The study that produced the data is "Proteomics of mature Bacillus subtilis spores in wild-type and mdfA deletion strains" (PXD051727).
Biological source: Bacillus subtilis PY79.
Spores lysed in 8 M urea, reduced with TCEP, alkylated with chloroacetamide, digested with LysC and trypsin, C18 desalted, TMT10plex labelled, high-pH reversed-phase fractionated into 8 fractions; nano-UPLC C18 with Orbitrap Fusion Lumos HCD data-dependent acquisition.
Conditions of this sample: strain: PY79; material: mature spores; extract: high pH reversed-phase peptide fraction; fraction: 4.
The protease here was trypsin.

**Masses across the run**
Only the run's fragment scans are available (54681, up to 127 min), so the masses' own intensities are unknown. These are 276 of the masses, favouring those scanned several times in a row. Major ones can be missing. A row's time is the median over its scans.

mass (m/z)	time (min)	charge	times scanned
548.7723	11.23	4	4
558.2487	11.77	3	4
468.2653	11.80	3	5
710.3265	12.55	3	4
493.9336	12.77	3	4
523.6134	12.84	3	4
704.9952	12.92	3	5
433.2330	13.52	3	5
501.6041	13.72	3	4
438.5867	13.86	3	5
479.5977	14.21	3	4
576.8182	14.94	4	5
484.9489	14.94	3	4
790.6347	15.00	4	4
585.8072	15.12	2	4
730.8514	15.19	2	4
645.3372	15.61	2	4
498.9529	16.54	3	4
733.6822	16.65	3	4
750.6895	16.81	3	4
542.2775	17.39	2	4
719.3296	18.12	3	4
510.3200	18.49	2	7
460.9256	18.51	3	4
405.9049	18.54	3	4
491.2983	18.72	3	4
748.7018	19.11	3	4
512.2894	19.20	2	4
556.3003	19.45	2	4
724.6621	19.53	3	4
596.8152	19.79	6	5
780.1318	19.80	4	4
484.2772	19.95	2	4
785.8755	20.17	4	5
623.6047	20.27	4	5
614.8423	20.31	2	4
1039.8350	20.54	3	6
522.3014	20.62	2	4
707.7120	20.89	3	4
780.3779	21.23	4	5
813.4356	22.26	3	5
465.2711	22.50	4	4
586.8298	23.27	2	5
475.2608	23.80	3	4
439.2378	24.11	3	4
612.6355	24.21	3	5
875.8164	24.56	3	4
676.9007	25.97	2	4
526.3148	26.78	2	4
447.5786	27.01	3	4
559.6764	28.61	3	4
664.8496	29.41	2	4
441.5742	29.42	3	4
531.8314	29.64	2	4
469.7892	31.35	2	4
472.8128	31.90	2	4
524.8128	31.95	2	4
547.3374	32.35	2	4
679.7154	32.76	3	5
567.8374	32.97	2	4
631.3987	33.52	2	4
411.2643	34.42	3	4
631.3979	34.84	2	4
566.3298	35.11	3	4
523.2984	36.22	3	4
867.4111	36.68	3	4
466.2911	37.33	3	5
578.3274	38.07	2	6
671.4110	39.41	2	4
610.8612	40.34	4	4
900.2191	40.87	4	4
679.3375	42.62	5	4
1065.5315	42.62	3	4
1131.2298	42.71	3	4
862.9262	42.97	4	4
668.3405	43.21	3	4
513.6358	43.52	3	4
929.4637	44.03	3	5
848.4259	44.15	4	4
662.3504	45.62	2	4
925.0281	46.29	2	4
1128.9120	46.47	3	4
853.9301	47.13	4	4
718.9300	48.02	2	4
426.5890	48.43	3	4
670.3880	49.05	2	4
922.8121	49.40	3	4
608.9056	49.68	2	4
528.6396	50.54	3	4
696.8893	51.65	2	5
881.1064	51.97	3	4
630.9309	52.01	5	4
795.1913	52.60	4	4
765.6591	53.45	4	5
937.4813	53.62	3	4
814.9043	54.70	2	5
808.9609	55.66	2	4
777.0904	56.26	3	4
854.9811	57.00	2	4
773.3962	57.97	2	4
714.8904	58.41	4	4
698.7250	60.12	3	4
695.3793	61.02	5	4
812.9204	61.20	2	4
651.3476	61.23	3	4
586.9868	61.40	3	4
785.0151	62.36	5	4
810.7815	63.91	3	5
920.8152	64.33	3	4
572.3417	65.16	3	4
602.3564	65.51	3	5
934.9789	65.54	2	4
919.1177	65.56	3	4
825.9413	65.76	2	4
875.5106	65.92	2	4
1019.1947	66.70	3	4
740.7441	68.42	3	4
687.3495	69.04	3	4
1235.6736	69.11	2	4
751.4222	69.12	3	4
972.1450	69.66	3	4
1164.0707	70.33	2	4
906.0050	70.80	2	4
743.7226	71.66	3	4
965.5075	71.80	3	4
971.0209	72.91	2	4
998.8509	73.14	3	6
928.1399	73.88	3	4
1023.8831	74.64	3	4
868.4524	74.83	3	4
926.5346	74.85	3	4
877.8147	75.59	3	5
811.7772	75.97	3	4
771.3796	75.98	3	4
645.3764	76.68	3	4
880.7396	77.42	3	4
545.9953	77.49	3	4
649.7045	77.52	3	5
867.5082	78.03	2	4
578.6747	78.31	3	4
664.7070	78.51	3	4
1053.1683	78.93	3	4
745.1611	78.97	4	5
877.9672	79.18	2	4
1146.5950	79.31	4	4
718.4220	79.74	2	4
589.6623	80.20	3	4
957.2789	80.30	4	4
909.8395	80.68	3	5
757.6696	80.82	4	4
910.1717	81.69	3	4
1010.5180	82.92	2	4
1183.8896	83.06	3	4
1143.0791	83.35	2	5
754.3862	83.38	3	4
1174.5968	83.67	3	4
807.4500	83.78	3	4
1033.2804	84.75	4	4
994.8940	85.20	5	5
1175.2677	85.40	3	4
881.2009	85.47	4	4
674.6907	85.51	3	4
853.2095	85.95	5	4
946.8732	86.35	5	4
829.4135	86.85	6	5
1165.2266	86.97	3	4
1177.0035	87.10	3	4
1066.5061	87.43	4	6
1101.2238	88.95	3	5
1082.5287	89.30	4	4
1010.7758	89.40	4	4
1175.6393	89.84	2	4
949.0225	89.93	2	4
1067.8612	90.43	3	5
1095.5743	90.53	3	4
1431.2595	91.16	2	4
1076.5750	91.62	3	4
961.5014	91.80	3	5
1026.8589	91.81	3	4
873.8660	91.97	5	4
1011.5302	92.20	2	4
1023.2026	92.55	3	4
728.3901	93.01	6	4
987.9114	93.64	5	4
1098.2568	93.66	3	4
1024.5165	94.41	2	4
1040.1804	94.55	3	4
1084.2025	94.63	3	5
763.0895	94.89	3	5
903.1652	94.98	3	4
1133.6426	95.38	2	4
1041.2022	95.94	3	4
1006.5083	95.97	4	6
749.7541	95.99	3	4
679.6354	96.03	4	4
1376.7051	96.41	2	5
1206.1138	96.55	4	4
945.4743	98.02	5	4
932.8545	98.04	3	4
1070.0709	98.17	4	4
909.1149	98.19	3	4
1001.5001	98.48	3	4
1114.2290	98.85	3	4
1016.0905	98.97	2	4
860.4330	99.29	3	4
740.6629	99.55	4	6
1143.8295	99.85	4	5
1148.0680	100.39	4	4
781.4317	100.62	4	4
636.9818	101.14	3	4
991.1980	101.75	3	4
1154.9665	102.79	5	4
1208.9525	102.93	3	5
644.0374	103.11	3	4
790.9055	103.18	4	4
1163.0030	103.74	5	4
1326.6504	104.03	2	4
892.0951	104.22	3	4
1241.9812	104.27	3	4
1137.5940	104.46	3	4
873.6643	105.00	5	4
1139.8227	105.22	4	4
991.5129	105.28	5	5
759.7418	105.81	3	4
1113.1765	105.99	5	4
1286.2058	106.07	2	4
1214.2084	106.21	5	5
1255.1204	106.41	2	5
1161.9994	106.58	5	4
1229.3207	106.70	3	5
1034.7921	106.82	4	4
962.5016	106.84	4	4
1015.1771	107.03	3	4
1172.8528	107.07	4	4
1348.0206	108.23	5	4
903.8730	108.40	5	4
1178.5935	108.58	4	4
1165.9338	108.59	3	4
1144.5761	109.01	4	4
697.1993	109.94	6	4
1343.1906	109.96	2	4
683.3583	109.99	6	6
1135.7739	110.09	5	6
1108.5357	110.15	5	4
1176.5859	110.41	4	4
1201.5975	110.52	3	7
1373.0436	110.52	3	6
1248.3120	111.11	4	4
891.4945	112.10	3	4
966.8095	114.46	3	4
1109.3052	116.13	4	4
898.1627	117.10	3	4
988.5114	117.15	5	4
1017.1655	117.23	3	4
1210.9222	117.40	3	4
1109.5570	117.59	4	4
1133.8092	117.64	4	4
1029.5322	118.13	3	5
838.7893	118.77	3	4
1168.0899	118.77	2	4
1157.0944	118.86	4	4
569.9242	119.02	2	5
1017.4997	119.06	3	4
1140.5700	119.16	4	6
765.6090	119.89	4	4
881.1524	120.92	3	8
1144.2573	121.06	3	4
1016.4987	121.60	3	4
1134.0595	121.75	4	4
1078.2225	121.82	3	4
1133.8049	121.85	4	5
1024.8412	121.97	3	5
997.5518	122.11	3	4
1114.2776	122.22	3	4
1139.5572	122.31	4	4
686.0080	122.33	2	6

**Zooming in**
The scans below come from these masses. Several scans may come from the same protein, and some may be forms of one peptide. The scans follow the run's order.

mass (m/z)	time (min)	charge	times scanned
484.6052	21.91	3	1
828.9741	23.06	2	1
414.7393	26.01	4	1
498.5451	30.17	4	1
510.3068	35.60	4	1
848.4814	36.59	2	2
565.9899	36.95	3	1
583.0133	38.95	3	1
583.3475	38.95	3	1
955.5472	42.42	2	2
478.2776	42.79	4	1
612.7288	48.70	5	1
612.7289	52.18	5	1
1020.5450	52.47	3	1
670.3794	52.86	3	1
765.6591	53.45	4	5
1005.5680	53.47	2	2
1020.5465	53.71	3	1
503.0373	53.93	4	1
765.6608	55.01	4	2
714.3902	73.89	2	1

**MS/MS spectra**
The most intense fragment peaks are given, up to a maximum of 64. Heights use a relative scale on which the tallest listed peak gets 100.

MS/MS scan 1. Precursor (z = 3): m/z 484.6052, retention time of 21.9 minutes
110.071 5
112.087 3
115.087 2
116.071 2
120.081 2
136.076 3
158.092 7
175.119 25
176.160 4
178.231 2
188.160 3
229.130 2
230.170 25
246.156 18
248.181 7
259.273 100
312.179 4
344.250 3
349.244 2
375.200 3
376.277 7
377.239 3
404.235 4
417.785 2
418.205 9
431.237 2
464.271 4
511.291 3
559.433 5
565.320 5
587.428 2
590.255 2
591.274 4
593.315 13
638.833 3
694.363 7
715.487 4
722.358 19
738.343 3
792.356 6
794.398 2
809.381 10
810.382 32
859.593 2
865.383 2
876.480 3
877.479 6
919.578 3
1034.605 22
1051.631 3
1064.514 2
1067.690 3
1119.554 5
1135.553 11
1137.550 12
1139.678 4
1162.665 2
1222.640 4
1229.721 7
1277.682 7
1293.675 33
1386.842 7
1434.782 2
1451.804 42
Sequence: (+229.16)-K(+229.16)QFGDQDR
Estimated probability: 0.99
From: Probable glucarate dehydratase (gudD, P42238)
Explained peaks: 1451.804 parent; 175.119 y1; 230.170 tag ion; 1034.605 b5; 418.205 y3; 1277.682 b7; 158.092 y1-NH3; 559.433 a1; 715.487 b2; 919.578 b4; 112.087 imm. R-NH3; 865.383 y7; 587.428 b1; 1162.665 b6; 120.081 imm. F; 590.255 y5; 349.244 b2-H2O²⁺

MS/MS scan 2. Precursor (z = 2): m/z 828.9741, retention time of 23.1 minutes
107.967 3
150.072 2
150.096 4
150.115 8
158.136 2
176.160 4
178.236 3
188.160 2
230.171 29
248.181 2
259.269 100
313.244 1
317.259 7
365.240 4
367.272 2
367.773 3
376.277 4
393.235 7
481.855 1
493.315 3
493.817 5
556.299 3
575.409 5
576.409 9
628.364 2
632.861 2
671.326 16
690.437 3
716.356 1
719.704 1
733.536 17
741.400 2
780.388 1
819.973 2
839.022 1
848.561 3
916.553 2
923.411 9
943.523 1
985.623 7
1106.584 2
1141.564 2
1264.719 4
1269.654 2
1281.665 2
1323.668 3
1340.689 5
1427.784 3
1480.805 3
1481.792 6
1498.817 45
Sequence: (+229.16)-YYDHDK(+229.16)K(+229.16) via the M+1 peak
Estimated probability: 0.99
From: Spore coat protein C (cotC, P07790) (or a close relative)
Explained peaks: 230.171 tag ion; 733.536 y2; 671.326 b3; 923.411 b5; 393.235 b1; 985.623 y4; 493.817 y4²⁺ M+1; 376.277 y1; 365.240 a1; 848.561 y3; 556.299 b2; 493.315 y4²⁺

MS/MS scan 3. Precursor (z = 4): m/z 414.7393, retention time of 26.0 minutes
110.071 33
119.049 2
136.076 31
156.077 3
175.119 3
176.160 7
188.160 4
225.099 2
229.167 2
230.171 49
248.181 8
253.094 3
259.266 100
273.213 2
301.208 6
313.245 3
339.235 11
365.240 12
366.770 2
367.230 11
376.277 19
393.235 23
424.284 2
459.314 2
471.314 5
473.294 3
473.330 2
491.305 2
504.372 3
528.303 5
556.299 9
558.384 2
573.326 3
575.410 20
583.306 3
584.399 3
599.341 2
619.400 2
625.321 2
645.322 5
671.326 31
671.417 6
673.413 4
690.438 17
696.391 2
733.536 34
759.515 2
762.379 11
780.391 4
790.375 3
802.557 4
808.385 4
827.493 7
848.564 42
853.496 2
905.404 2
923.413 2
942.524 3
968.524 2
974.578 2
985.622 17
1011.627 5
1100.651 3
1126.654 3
Sequence: (+229.16)-YYDHDK(+229.16)K(+229.16)
Estimated probability: 0.95
Could also be: (+229.16)-HYDYDK(+229.16)K(+229.16) (0.05)
More than one sequence is compatible with the scan.
From: Spore coat protein C (cotC, P07790) (or a close relative)
Explained peaks (best match): 230.171 tag ion; 848.564 y3; 733.536 y2; 110.071 imm. H; 671.326 b3; 136.076 imm. Y; 393.235 b1; 376.277 y1; 985.622 y4; 365.240 a1; 556.299 b2; 528.303 a2; 808.385 b4; 780.391 a4; 253.094 DH internal; 790.375 b4-H2O; 1100.651 y5; 473.294 DK(+229.16) internal; 905.404 b5-H2O; 923.413 b5; 225.099 DH-CO internal

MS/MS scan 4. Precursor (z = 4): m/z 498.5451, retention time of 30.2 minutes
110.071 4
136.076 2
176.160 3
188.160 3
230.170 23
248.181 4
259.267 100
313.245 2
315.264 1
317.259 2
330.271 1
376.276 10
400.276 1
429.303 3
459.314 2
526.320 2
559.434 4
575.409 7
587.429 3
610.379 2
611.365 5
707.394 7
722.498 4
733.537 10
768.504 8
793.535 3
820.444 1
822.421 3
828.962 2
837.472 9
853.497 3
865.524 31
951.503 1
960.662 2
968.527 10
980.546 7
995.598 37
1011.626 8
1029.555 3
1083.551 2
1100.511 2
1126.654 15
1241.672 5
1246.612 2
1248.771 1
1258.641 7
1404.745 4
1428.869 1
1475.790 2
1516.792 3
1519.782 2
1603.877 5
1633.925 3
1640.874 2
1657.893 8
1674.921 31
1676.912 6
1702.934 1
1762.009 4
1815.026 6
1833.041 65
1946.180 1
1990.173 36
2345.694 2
Sequence: (+229.16)-K(+229.16)YDDYDK(+229.16)K(+229.16)
Estimated probability: 0.99
From: Spore coat protein C (cotC, P07790)
Explained peaks: 865.524 b3; 230.170 tag ion; 1126.654 y5; 733.537 y2; 376.276 y1; 1011.626 y4; 1258.641 b6; 980.546 b4; 1241.672 y6; 1404.745 y7; 722.498 a2; 559.434 a1; 587.429 b1; 136.076 imm. Y

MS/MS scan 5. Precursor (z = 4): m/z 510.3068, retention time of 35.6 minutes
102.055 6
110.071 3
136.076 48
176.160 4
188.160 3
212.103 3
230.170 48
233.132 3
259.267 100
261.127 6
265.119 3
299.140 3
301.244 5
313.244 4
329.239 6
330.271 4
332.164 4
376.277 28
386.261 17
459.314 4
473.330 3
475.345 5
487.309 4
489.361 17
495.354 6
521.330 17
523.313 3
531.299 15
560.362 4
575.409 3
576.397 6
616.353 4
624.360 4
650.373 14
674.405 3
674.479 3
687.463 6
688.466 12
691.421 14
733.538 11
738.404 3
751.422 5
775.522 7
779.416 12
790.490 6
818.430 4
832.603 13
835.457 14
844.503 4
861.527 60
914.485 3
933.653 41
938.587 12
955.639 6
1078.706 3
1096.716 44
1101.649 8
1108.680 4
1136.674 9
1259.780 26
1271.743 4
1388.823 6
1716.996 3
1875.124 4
Sequence: YK(+229.16)EEYYTVK(+229.16)K(+229.16)
Estimated probability: 0.90
From: Spore coat protein C (cotC, P07790)
Explained peaks: 136.076 imm. Y; 230.170 tag ion; 1096.716 y5; 933.653 y4; 376.277 y1; 1259.780 y6; 521.330 b2; 650.373 b3; 832.603 y3; 779.416 b4; 733.538 y2; 1388.823 y7; 102.055 imm. E; 751.422 a4; 1875.124 y9; 616.353 K(+229.16)EE internal; 1078.706 y5-H2O

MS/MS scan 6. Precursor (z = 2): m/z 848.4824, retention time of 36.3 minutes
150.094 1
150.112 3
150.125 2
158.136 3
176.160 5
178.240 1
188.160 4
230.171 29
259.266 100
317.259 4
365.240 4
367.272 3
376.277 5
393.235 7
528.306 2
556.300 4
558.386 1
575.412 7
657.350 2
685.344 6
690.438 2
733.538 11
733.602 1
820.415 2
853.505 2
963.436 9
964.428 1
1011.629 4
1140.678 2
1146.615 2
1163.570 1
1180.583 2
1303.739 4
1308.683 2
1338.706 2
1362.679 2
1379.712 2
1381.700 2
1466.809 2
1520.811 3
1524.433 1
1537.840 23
Sequence: (+229.16)-YYEYDK(+229.16)K(+229.16)
Estimated probability: 0.99
From: Spore coat protein C (cotC, P07790)
Explained peaks: 230.171 tag ion; 733.538 y2; 963.436 b5; 393.235 b1; 685.344 b3; 376.277 y1; 365.240 a1; 1303.739 y6; 556.300 b2; 1011.629 y4; 1140.678 y5; 657.350 a3; 528.306 a2

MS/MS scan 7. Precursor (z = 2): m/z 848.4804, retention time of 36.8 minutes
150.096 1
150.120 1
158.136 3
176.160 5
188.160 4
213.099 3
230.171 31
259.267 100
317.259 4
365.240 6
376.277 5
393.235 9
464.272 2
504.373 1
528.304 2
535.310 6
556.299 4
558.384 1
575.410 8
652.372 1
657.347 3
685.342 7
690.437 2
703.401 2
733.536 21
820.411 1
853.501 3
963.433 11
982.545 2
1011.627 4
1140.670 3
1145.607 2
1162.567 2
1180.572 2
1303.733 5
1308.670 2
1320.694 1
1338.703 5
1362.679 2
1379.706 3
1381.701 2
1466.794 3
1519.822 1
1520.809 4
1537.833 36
Same precursor as scan 6. Shared peaks include scan 6's b2, b3, b5, y1, y2, y4, y5 and y6.
Sequence: (+229.16)-YYEYDK(+229.16)K(+229.16)
Estimated probability: 0.99
From: Spore coat protein C (cotC, P07790)
Explained peaks: 230.171 tag ion; 733.536 y2; 963.433 b5; 393.235 b1; 685.342 b3; 365.240 a1; 376.277 y1; 1303.733 y6; 1011.627 y4; 556.299 b2; 657.347 a3; 1140.670 y5; 528.304 a2; 652.372 y6²⁺; 1320.694 b6

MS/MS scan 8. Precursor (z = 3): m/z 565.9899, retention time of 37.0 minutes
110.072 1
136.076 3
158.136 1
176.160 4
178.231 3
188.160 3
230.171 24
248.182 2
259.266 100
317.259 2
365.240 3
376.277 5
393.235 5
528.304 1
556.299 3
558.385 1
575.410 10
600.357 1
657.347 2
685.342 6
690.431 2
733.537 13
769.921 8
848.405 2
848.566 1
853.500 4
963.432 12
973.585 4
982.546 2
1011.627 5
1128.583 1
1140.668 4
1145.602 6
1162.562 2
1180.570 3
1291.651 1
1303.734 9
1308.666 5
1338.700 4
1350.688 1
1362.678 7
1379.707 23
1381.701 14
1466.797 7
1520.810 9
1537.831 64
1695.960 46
Same neutral mass as scan 7, in a different charge state and at about the same time. Shared peaks include scan 7's b2, b3, b5, y1, y2, y4, y5 and y6.
Sequence: (+229.16)-YYEYDK(+229.16)K(+229.16)
Estimated probability: 0.99
From: Spore coat protein C (cotC, P07790)
Explained peaks: 1695.960 parent; 230.171 tag ion; 733.537 y2; 963.432 b5; 1303.734 y6; 685.342 b3; 393.235 b1; 1011.627 y4; 376.277 y1; 1140.668 y5; 365.240 a1; 556.299 b2; 136.076 imm. Y; 657.347 a3; 848.405 b4; 848.566 y3; 528.304 a2

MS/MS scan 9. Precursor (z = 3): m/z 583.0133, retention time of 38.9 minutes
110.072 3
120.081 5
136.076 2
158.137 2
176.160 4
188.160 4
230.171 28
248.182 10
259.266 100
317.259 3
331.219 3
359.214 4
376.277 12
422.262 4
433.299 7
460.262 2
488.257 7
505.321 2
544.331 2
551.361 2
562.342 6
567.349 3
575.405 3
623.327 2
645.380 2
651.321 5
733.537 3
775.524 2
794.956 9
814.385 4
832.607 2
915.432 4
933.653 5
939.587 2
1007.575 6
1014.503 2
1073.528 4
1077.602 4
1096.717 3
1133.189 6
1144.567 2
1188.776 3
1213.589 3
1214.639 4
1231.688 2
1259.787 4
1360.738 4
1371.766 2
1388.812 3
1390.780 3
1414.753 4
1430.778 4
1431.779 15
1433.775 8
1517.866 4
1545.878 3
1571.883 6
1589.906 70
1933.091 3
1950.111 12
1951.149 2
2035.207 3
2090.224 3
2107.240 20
Compared with scan 5, this peptide measures about 291.18 Da lighter. The peaks in common include that scan's y1, y2, y3, y4, y5, y6 and y7.
Sequence: (+229.16)-EEYYTVK(+229.16)K(+229.16)
Estimated probability: 0.90
From: Spore coat protein C (cotC, P07790)
Explained peaks: 230.171 tag ion; 376.277 y1; 488.257 b2; 651.321 b3; 933.653 y4; 359.214 b1; 915.432 b5; 1259.787 y6; 814.385 b4; 1096.717 y5; 1388.812 y7; 331.219 a1; 733.537 y2; 832.607 y3; 136.076 imm. Y; 1014.503 b6; 1371.766 b7; 460.262 a2; 623.327 a3

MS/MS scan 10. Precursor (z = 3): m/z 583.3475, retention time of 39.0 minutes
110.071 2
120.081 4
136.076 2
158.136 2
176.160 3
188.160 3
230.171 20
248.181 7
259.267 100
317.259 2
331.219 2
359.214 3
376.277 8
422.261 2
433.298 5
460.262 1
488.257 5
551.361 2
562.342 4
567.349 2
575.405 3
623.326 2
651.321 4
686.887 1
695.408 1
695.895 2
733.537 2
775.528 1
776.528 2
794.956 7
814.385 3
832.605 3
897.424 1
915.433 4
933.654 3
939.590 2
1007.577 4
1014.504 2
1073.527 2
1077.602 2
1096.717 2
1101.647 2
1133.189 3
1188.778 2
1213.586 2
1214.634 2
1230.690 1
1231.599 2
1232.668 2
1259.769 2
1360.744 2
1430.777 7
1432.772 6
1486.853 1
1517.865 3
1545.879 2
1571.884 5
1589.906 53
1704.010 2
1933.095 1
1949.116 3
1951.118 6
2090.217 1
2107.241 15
Sequence: (+229.16)-EEYYTVK(+229.16)K(+229.16) via the M+1 peak
Estimated probability: 0.90
From: Spore coat protein C (cotC, P07790)
Explained peaks: 230.171 tag ion; 376.277 y1; 488.257 b2; 651.321 b3; 915.433 b5; 933.654 y4; 359.214 b1; 814.385 b4; 832.605 y3; 1096.717 y5; 136.076 imm. Y; 623.326 a3; 331.219 a1; 1014.504 b6; 733.537 y2; 460.262 a2; 897.424 b5-H2O

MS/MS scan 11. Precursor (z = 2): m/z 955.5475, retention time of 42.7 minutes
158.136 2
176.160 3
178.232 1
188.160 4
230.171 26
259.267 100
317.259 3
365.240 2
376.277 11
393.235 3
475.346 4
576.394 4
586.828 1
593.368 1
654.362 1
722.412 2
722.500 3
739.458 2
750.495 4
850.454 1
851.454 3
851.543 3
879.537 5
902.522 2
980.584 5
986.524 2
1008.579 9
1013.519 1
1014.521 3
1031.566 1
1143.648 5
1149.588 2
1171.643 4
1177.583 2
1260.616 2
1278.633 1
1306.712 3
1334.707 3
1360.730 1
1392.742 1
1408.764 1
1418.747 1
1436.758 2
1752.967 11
Sequence: (+229.16)-YK(+229.16)EEYYTVK(+229.16)
Estimated probability: 0.99
From: Spore coat protein C (cotC, P07790)
Explained peaks: 230.171 tag ion; 376.277 y1; 1008.579 b4; 980.584 a4; 1143.648 a5; 879.537 b3; 1171.643 b5; 475.346 y2; 576.394 y3; 750.495 b2; 393.235 b1; 851.543 a3; 722.500 a2; 1334.707 b6; 1306.712 a6; 739.458 y4; 365.240 a1; 902.522 y5; 1031.566 y6

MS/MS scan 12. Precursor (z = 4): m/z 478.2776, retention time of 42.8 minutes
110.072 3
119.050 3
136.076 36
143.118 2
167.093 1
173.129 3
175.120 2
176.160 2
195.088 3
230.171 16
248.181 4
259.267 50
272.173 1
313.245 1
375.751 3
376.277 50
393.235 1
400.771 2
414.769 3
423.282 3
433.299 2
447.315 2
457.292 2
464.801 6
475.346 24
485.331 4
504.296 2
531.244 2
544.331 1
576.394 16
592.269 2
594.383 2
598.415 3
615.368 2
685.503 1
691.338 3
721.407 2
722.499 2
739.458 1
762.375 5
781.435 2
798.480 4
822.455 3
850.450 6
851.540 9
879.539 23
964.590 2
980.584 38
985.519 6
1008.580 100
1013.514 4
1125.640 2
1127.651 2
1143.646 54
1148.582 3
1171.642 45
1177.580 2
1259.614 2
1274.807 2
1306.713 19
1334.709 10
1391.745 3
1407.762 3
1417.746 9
The same neutral mass as scan 11, in a different charge state and at about the same time. The peaks in common include scan 11's b3, b4, b5, b6, y1, y2, y3 and y4.
Sequence: (+229.16)-YK(+229.16)EEYYTVK(+229.16)
Estimated probability: 0.99
From: Spore coat protein C (cotC, P07790)
Explained peaks: 1008.580 b4; 1143.646 a5; 376.277 y1; 1171.642 b5; 980.584 a4; 136.076 imm. Y; 475.346 y2; 879.539 b3; 1306.713 a6; 230.171 tag ion; 576.394 y3; 1334.709 b6; 1417.746 b7-H2O; 851.540 a3; 375.751 b2²⁺; 722.499 a2; 739.458 y4; 393.235 b1

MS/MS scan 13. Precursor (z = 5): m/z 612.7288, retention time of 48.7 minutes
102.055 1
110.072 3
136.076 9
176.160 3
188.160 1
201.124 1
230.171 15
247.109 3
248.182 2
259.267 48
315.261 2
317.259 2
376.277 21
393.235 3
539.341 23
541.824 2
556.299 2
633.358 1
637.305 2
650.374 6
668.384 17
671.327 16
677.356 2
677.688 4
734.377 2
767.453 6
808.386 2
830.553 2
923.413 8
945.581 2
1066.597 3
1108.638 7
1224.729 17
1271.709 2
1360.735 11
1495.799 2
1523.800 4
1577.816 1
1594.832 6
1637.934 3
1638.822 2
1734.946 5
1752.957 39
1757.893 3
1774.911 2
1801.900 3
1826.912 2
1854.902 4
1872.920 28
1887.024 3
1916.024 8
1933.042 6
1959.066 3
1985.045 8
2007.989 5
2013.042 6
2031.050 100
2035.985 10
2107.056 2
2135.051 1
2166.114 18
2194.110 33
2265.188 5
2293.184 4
Relative to scan 3, the neutral mass is about 1403.68 Da heavier. Recurring here: scan 3's b1, b2, b3, b4, b5 and y1.
Sequence: (+229.16)-YYDHDK(+229.16)K(+229.16)DYDYVVEYK(+229.16)
Estimated probability: 0.99
From: Spore coat protein C (cotC, P07790)
Explained peaks: 2031.050 b10; 1752.957 b8; 2194.110 b11; 539.341 y2; 376.277 y1; 2166.114 a11; 668.384 y3; 671.327 b3; 230.171 tag ion; 136.076 imm. Y; 1916.024 b9; 923.413 b5; 2013.042 b10-H2O; 650.374 y3-H2O; 767.453 y4; 2265.188 a12; 1734.946 b8-H2O; 2293.184 b12; 677.688 b10³⁺; 1637.934 b7; 110.072 imm. H; 393.235 b1; 808.386 b4; 945.581 DK(+229.16)K(+229.16)D internal; 556.299 b2; 830.553 DK(+229.16)K(+229.16) internal; 102.055 imm. E

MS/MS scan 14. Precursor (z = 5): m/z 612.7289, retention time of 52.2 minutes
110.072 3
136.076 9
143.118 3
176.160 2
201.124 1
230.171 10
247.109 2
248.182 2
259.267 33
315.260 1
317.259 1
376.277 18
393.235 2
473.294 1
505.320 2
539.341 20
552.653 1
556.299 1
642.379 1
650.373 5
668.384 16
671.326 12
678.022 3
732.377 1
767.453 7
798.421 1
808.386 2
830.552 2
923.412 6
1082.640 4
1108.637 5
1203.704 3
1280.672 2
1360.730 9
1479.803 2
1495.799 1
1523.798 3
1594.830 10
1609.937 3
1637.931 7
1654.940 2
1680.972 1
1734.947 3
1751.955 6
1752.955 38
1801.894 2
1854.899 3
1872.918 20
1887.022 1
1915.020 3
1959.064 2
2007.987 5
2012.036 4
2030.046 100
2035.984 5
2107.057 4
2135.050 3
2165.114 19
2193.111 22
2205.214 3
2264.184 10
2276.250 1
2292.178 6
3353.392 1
Same precursor as scan 13, but 3 min later. Shared peaks include that scan's b4, b5, b7, b8, y1, y2, y3 and y4.
Sequence: (+229.16)-YYDHDK(+229.16)K(+229.16)DYDYVVEYK(+229.16)
Estimated probability: 0.99
From: Spore coat protein C (cotC, P07790)
Explained peaks: 1752.955 b8; 539.341 y2; 376.277 y1; 668.384 y3; 671.326 b3; 230.171 tag ion; 136.076 imm. Y; 767.453 y4; 1637.931 b7; 923.412 b5; 650.373 y3-H2O; 1734.947 b8-H2O; 1609.937 a7; 110.072 imm. H; 1280.672 b6; 393.235 b1; 808.386 b4; 830.552 DK(+229.16)K(+229.16) internal; 556.299 b2

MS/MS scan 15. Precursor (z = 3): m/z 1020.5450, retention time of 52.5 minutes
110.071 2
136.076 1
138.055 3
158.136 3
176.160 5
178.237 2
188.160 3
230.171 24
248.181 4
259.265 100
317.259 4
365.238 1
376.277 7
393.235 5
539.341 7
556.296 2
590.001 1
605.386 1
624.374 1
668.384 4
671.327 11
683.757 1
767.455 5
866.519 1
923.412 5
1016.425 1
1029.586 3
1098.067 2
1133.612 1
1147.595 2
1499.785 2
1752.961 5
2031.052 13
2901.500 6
Same neutral mass as scan 14, in a different charge state and at about the same time. The peaks in common include scan 14's b2, b3, b5, b8, y1, y2, y3 and y4.
Sequence: (+229.16)-YYDHDK(+229.16)K(+229.16)DYDYVVEYK(+229.16)
Estimated probability: 0.99
From: Spore coat protein C (cotC, P07790)
Explained peaks: 230.171 tag ion; 2031.052 b10; 671.327 b3; 376.277 y1; 539.341 y2; 1752.961 b8; 393.235 b1; 923.412 b5; 767.455 y4; 668.384 y3; 1029.586 y6; 110.071 imm. H; 556.296 b2; 866.519 y5; 136.076 imm. Y; 365.238 a1

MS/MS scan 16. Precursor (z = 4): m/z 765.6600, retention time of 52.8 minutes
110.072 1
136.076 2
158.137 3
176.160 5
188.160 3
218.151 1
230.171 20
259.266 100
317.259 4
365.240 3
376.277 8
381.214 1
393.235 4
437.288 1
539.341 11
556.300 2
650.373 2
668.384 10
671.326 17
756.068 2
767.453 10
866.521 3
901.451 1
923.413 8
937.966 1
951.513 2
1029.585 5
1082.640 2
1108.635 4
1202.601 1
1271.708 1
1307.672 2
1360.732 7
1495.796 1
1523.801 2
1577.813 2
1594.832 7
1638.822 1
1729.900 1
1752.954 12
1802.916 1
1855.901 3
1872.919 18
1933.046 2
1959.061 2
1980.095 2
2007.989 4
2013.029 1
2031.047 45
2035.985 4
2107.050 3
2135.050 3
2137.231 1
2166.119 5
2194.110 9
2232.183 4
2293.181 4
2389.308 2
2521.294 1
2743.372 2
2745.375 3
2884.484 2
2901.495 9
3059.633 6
Same neutral mass as scan 15, at another charge and at about the same time. Shared peaks include that scan's b8, b10, y1, y2, y3, y4, y5 and y6.
Sequence: (+229.16)-YYDHDK(+229.16)K(+229.16)DYDYVVEYK(+229.16)
Estimated probability: 0.99
From: Spore coat protein C (cotC, P07790)
Explained peaks: 2031.047 b10; 230.171 tag ion; 671.326 b3; 1752.954 b8; 539.341 y2; 668.384 y3; 767.453 y4; 2194.110 b11; 923.413 b5; 376.277 y1; 3059.633 parent; 1029.585 y6; 2166.119 a11; 393.235 b1; 2293.181 b12; 866.521 y5; 365.240 a1; 136.076 imm. Y; 1307.672 y8; 2389.308 y13; 556.300 b2; 650.373 y3-H2O; 2521.294 b14; 2137.231 y11; 2013.029 b10-H2O; 110.072 imm. H

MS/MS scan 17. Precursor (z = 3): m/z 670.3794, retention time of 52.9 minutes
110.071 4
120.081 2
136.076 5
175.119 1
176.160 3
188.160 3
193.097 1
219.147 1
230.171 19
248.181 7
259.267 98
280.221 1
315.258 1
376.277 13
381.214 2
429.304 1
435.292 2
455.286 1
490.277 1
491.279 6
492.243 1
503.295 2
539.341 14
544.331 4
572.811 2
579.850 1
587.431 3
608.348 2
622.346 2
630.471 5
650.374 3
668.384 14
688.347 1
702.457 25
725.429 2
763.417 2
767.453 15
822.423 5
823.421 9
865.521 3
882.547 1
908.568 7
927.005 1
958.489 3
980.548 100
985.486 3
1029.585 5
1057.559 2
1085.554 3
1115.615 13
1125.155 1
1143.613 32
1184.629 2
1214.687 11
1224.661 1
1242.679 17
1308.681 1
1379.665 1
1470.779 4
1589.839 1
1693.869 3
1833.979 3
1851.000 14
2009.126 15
Compared with scan 13, the neutral mass is about 1050.49 Da lighter. Shared peaks include that scan's y1, y2, y3 and y4. Moved by the same mass: that scan's b7 to 587.431 (b1 here), b8 to 702.457 (b2 here), b9 to 865.521 (b3 here), b10 to 980.548 (b4 here), b11 to 1143.613 (b5 here).
Sequence: (+229.16)-K(+229.16)DYDYVVEYK(+229.16)
Estimated probability: 0.99
From: Spore coat protein C (cotC, P07790)
Explained peaks: 980.548 b4; 1143.613 b5; 702.457 b2; 230.171 tag ion; 1242.679 b6; 2009.126 parent; 767.453 y4; 539.341 y2; 668.384 y3; 1115.615 a5; 376.277 y1; 1214.687 a6; 136.076 imm. Y; 1029.585 y6; 865.521 b3; 650.374 y3-H2O; 587.431 b1; 572.811 y7²⁺; 1224.661 b6-H2O

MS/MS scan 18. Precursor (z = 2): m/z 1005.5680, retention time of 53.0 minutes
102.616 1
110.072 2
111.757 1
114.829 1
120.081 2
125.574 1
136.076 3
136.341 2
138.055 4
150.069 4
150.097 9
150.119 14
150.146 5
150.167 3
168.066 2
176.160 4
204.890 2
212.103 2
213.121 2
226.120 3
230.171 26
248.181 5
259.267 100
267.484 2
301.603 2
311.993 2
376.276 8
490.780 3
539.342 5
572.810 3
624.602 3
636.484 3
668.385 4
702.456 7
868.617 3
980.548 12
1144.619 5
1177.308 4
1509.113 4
Sequence: (+229.16)-K(+229.16)DYDYVVEYK(+229.16) via the M+1 peak
Estimated probability: 0.99
From: Spore coat protein C (cotC, P07790)
Explained peaks: 230.171 tag ion; 980.548 b4; 376.276 y1; 702.456 b2; 539.342 y2; 1144.619 y7; 668.385 y3; 136.076 imm. Y; 572.810 y7²⁺

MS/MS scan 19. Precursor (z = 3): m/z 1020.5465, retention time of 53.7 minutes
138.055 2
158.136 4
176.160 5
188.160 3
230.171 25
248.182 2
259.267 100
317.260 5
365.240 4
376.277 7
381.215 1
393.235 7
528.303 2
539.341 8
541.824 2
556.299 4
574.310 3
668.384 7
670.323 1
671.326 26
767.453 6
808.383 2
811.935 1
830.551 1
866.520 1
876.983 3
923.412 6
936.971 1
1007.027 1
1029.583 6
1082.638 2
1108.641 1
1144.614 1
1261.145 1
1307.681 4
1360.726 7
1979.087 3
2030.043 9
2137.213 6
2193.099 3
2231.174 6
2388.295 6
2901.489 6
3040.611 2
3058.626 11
The same precursor as scan 15. Recurring here: scan 15's b3, b5, y1, y2, y3, y4, y5 and y6.
Sequence: (+229.16)-YYDHDK(+229.16)K(+229.16)DYDYVVEYK(+229.16)
Estimated probability: 0.99
From: Spore coat protein C (cotC, P07790)
Explained peaks: 671.326 b3; 230.171 tag ion; 539.341 y2; 376.277 y1; 393.235 b1; 668.384 y3; 923.412 b5; 2137.213 y11; 1029.583 y6; 767.453 y4; 1307.681 y8; 365.240 a1; 556.299 b2; 876.983 b8²⁺; 528.303 a2; 808.383 b4; 866.520 y5; 1261.145 b14²⁺; 1144.614 y7; 1007.027 b10-H2O²⁺; 830.551 DK(+229.16)K(+229.16) internal

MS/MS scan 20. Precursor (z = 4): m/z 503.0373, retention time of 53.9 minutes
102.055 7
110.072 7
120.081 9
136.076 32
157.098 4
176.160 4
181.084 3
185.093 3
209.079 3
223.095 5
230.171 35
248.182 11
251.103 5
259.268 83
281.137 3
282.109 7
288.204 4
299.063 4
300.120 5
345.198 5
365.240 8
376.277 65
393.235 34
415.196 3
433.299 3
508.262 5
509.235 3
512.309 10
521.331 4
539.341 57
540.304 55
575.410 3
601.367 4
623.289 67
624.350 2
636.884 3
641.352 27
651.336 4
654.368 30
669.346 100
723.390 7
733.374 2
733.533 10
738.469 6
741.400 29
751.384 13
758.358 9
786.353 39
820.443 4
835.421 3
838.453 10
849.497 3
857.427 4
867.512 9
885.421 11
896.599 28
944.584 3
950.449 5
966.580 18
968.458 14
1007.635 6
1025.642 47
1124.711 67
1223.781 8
Sequence: (+229.16)-DYDYVVEYK(+229.16)K(+229.16)
Estimated probability: 0.99
From: Spore coat protein C (cotC, P07790)
Explained peaks: 623.289 b3; 1124.711 y5; 376.277 y1; 1025.642 y4; 786.353 b4; 230.171 tag ion; 136.076 imm. Y; 896.599 y3; 885.421 b5; 733.533 y2; 758.358 a4; 1223.781 y6; 102.055 imm. E; 1007.635 y4-H2O; 345.198 b1; 508.262 b2; 857.427 a5
Apparently also in the isolation window: (+229.16)-YFEPSDYK(+229.16), charge 3, m/z 502.93; its peaks: 539.341 y2; 540.304 b2; 654.368 y3; 669.346 b3; 741.400 y4; 838.453 y5; 968.458 b6

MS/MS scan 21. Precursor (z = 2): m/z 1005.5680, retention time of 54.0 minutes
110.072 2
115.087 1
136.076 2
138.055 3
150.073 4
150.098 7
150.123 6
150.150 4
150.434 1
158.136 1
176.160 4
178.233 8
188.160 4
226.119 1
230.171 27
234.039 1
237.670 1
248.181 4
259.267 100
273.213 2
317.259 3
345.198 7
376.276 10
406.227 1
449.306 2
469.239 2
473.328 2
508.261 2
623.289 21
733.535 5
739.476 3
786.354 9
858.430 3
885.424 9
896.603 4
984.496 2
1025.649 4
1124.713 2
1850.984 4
Sequence: (+229.16)-DYDYVVEYK(+229.16)K(+229.16) via the M+1 peak
Estimated probability: 0.99
From: Spore coat protein C (cotC, P07790)
Explained peaks: 230.171 tag ion; 623.289 b3; 376.276 y1; 786.354 b4; 885.424 b5; 345.198 b1; 733.535 y2; 896.603 y3; 1025.649 y4; 1124.713 y5; 984.496 b6; 136.076 imm. Y; 508.261 b2

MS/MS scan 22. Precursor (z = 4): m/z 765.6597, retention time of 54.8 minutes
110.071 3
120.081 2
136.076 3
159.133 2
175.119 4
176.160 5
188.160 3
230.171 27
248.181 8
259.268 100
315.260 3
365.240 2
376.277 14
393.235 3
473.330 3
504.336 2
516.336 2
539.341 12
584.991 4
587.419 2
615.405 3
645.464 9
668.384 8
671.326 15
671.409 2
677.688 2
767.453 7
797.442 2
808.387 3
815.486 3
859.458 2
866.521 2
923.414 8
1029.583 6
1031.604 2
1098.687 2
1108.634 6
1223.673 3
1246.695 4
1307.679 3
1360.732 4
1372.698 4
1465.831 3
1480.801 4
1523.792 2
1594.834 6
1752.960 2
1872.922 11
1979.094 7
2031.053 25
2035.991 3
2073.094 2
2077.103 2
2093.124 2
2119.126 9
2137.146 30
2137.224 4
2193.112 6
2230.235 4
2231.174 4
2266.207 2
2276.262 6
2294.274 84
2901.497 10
Same precursor as scan 16, but 2 min later. Recurring here: that scan's y1, y2, y3, y4, y5, y6, y8 and y11.
Sequence: (+229.16)-YYDHDK(+229.16)K(+229.16)DYDYVVEYK(+229.16)
Estimated probability: 0.99
From: Spore coat protein C (cotC, P07790)
Explained peaks: 230.171 tag ion; 2031.053 b10; 671.326 b3; 376.277 y1; 539.341 y2; 668.384 y3; 923.414 b5; 767.453 y4; 1029.583 y6; 2137.224 y11; 584.991 b8³⁺; 393.235 b1; 808.387 b4; 1307.679 y8; 110.071 imm. H; 136.076 imm. Y; 866.521 y5; 677.688 b10³⁺; 365.240 a1; 1752.960 b8

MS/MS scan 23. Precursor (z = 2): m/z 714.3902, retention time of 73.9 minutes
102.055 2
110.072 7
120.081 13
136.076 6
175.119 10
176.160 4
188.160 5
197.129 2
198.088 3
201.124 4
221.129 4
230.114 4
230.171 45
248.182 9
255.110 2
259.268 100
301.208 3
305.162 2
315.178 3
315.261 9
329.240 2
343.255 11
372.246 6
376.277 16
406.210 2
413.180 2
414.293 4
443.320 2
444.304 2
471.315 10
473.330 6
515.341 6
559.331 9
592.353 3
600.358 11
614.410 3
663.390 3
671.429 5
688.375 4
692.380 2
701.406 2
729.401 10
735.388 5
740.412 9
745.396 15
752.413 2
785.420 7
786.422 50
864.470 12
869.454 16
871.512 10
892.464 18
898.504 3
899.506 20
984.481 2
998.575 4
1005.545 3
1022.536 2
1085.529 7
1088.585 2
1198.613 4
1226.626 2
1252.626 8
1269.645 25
Sequence: (+229.16)-LTDEGFITFR
Estimated probability: 0.99
From: Negative transcriptional regulator PadR (padR, P94443)
Explained peaks: 230.171 tag ion; 892.464 b6; 869.454 y7; 745.396 b5; 120.081 imm. F; 864.470 a6; 343.255 b1; 175.119 y1; 315.261 a1; 559.331 b3; 740.412 y6; 1085.529 y9; 688.375 b4; 1005.545 b7; 102.055 imm. E; 984.481 y8; 1088.585 b8-H2O; 305.162 y2-NH3; 406.210 y3-NH3; 444.304 b2

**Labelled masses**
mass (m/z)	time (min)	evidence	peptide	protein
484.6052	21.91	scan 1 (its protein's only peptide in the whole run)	(+229.16)-K(+229.16)QFGDQDR	gudD (rests on one peptide)
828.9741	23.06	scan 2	(+229.16)-YYDHDK(+229.16)K(+229.16) via the M+1 peak	cotC (or a close relative)
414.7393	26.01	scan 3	(+229.16)-YYDHDK(+229.16)K(+229.16)	cotC (or a close relative)
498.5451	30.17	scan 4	(+229.16)-K(+229.16)YDDYDK(+229.16)K(+229.16)	cotC
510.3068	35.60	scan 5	YK(+229.16)EEYYTVK(+229.16)K(+229.16)	cotC
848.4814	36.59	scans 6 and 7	(+229.16)-YYEYDK(+229.16)K(+229.16)	cotC
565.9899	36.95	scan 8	(+229.16)-YYEYDK(+229.16)K(+229.16)	cotC
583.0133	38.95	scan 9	(+229.16)-EEYYTVK(+229.16)K(+229.16)	cotC
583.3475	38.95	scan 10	(+229.16)-EEYYTVK(+229.16)K(+229.16) via the M+1 peak	cotC
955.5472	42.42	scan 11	(+229.16)-YK(+229.16)EEYYTVK(+229.16)	cotC
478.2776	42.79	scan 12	(+229.16)-YK(+229.16)EEYYTVK(+229.16)	cotC
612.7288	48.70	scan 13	(+229.16)-YYDHDK(+229.16)K(+229.16)DYDYVVEYK(+229.16)	cotC
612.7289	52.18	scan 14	(+229.16)-YYDHDK(+229.16)K(+229.16)DYDYVVEYK(+229.16)	cotC
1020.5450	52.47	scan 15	(+229.16)-YYDHDK(+229.16)K(+229.16)DYDYVVEYK(+229.16)	cotC
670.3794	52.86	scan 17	(+229.16)-K(+229.16)DYDYVVEYK(+229.16)	cotC
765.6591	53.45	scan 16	(+229.16)-YYDHDK(+229.16)K(+229.16)DYDYVVEYK(+229.16)	cotC
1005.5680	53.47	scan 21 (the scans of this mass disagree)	(+229.16)-DYDYVVEYK(+229.16)K(+229.16) via the M+1 peak	cotC
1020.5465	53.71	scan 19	(+229.16)-YYDHDK(+229.16)K(+229.16)DYDYVVEYK(+229.16)	cotC
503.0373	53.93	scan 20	(+229.16)-DYDYVVEYK(+229.16)K(+229.16)	cotC
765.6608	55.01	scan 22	(+229.16)-YYDHDK(+229.16)K(+229.16)DYDYVVEYK(+229.16)	cotC
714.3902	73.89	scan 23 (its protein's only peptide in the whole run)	(+229.16)-LTDEGFITFR	padR (rests on one peptide)

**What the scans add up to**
- Scans 2, 3, 4, 5, 6, 7, 8, 9, 10, 11, 12, 13, 14, 15, 16, 17, 18, 19, 20, 21 and 22: 9 peptides of Spore coat protein C (cotC, P07790). These scans cover residues 7-16, 22-28 and 37-61 of its 66 residues. 1 of the peptides could also come from a close relative.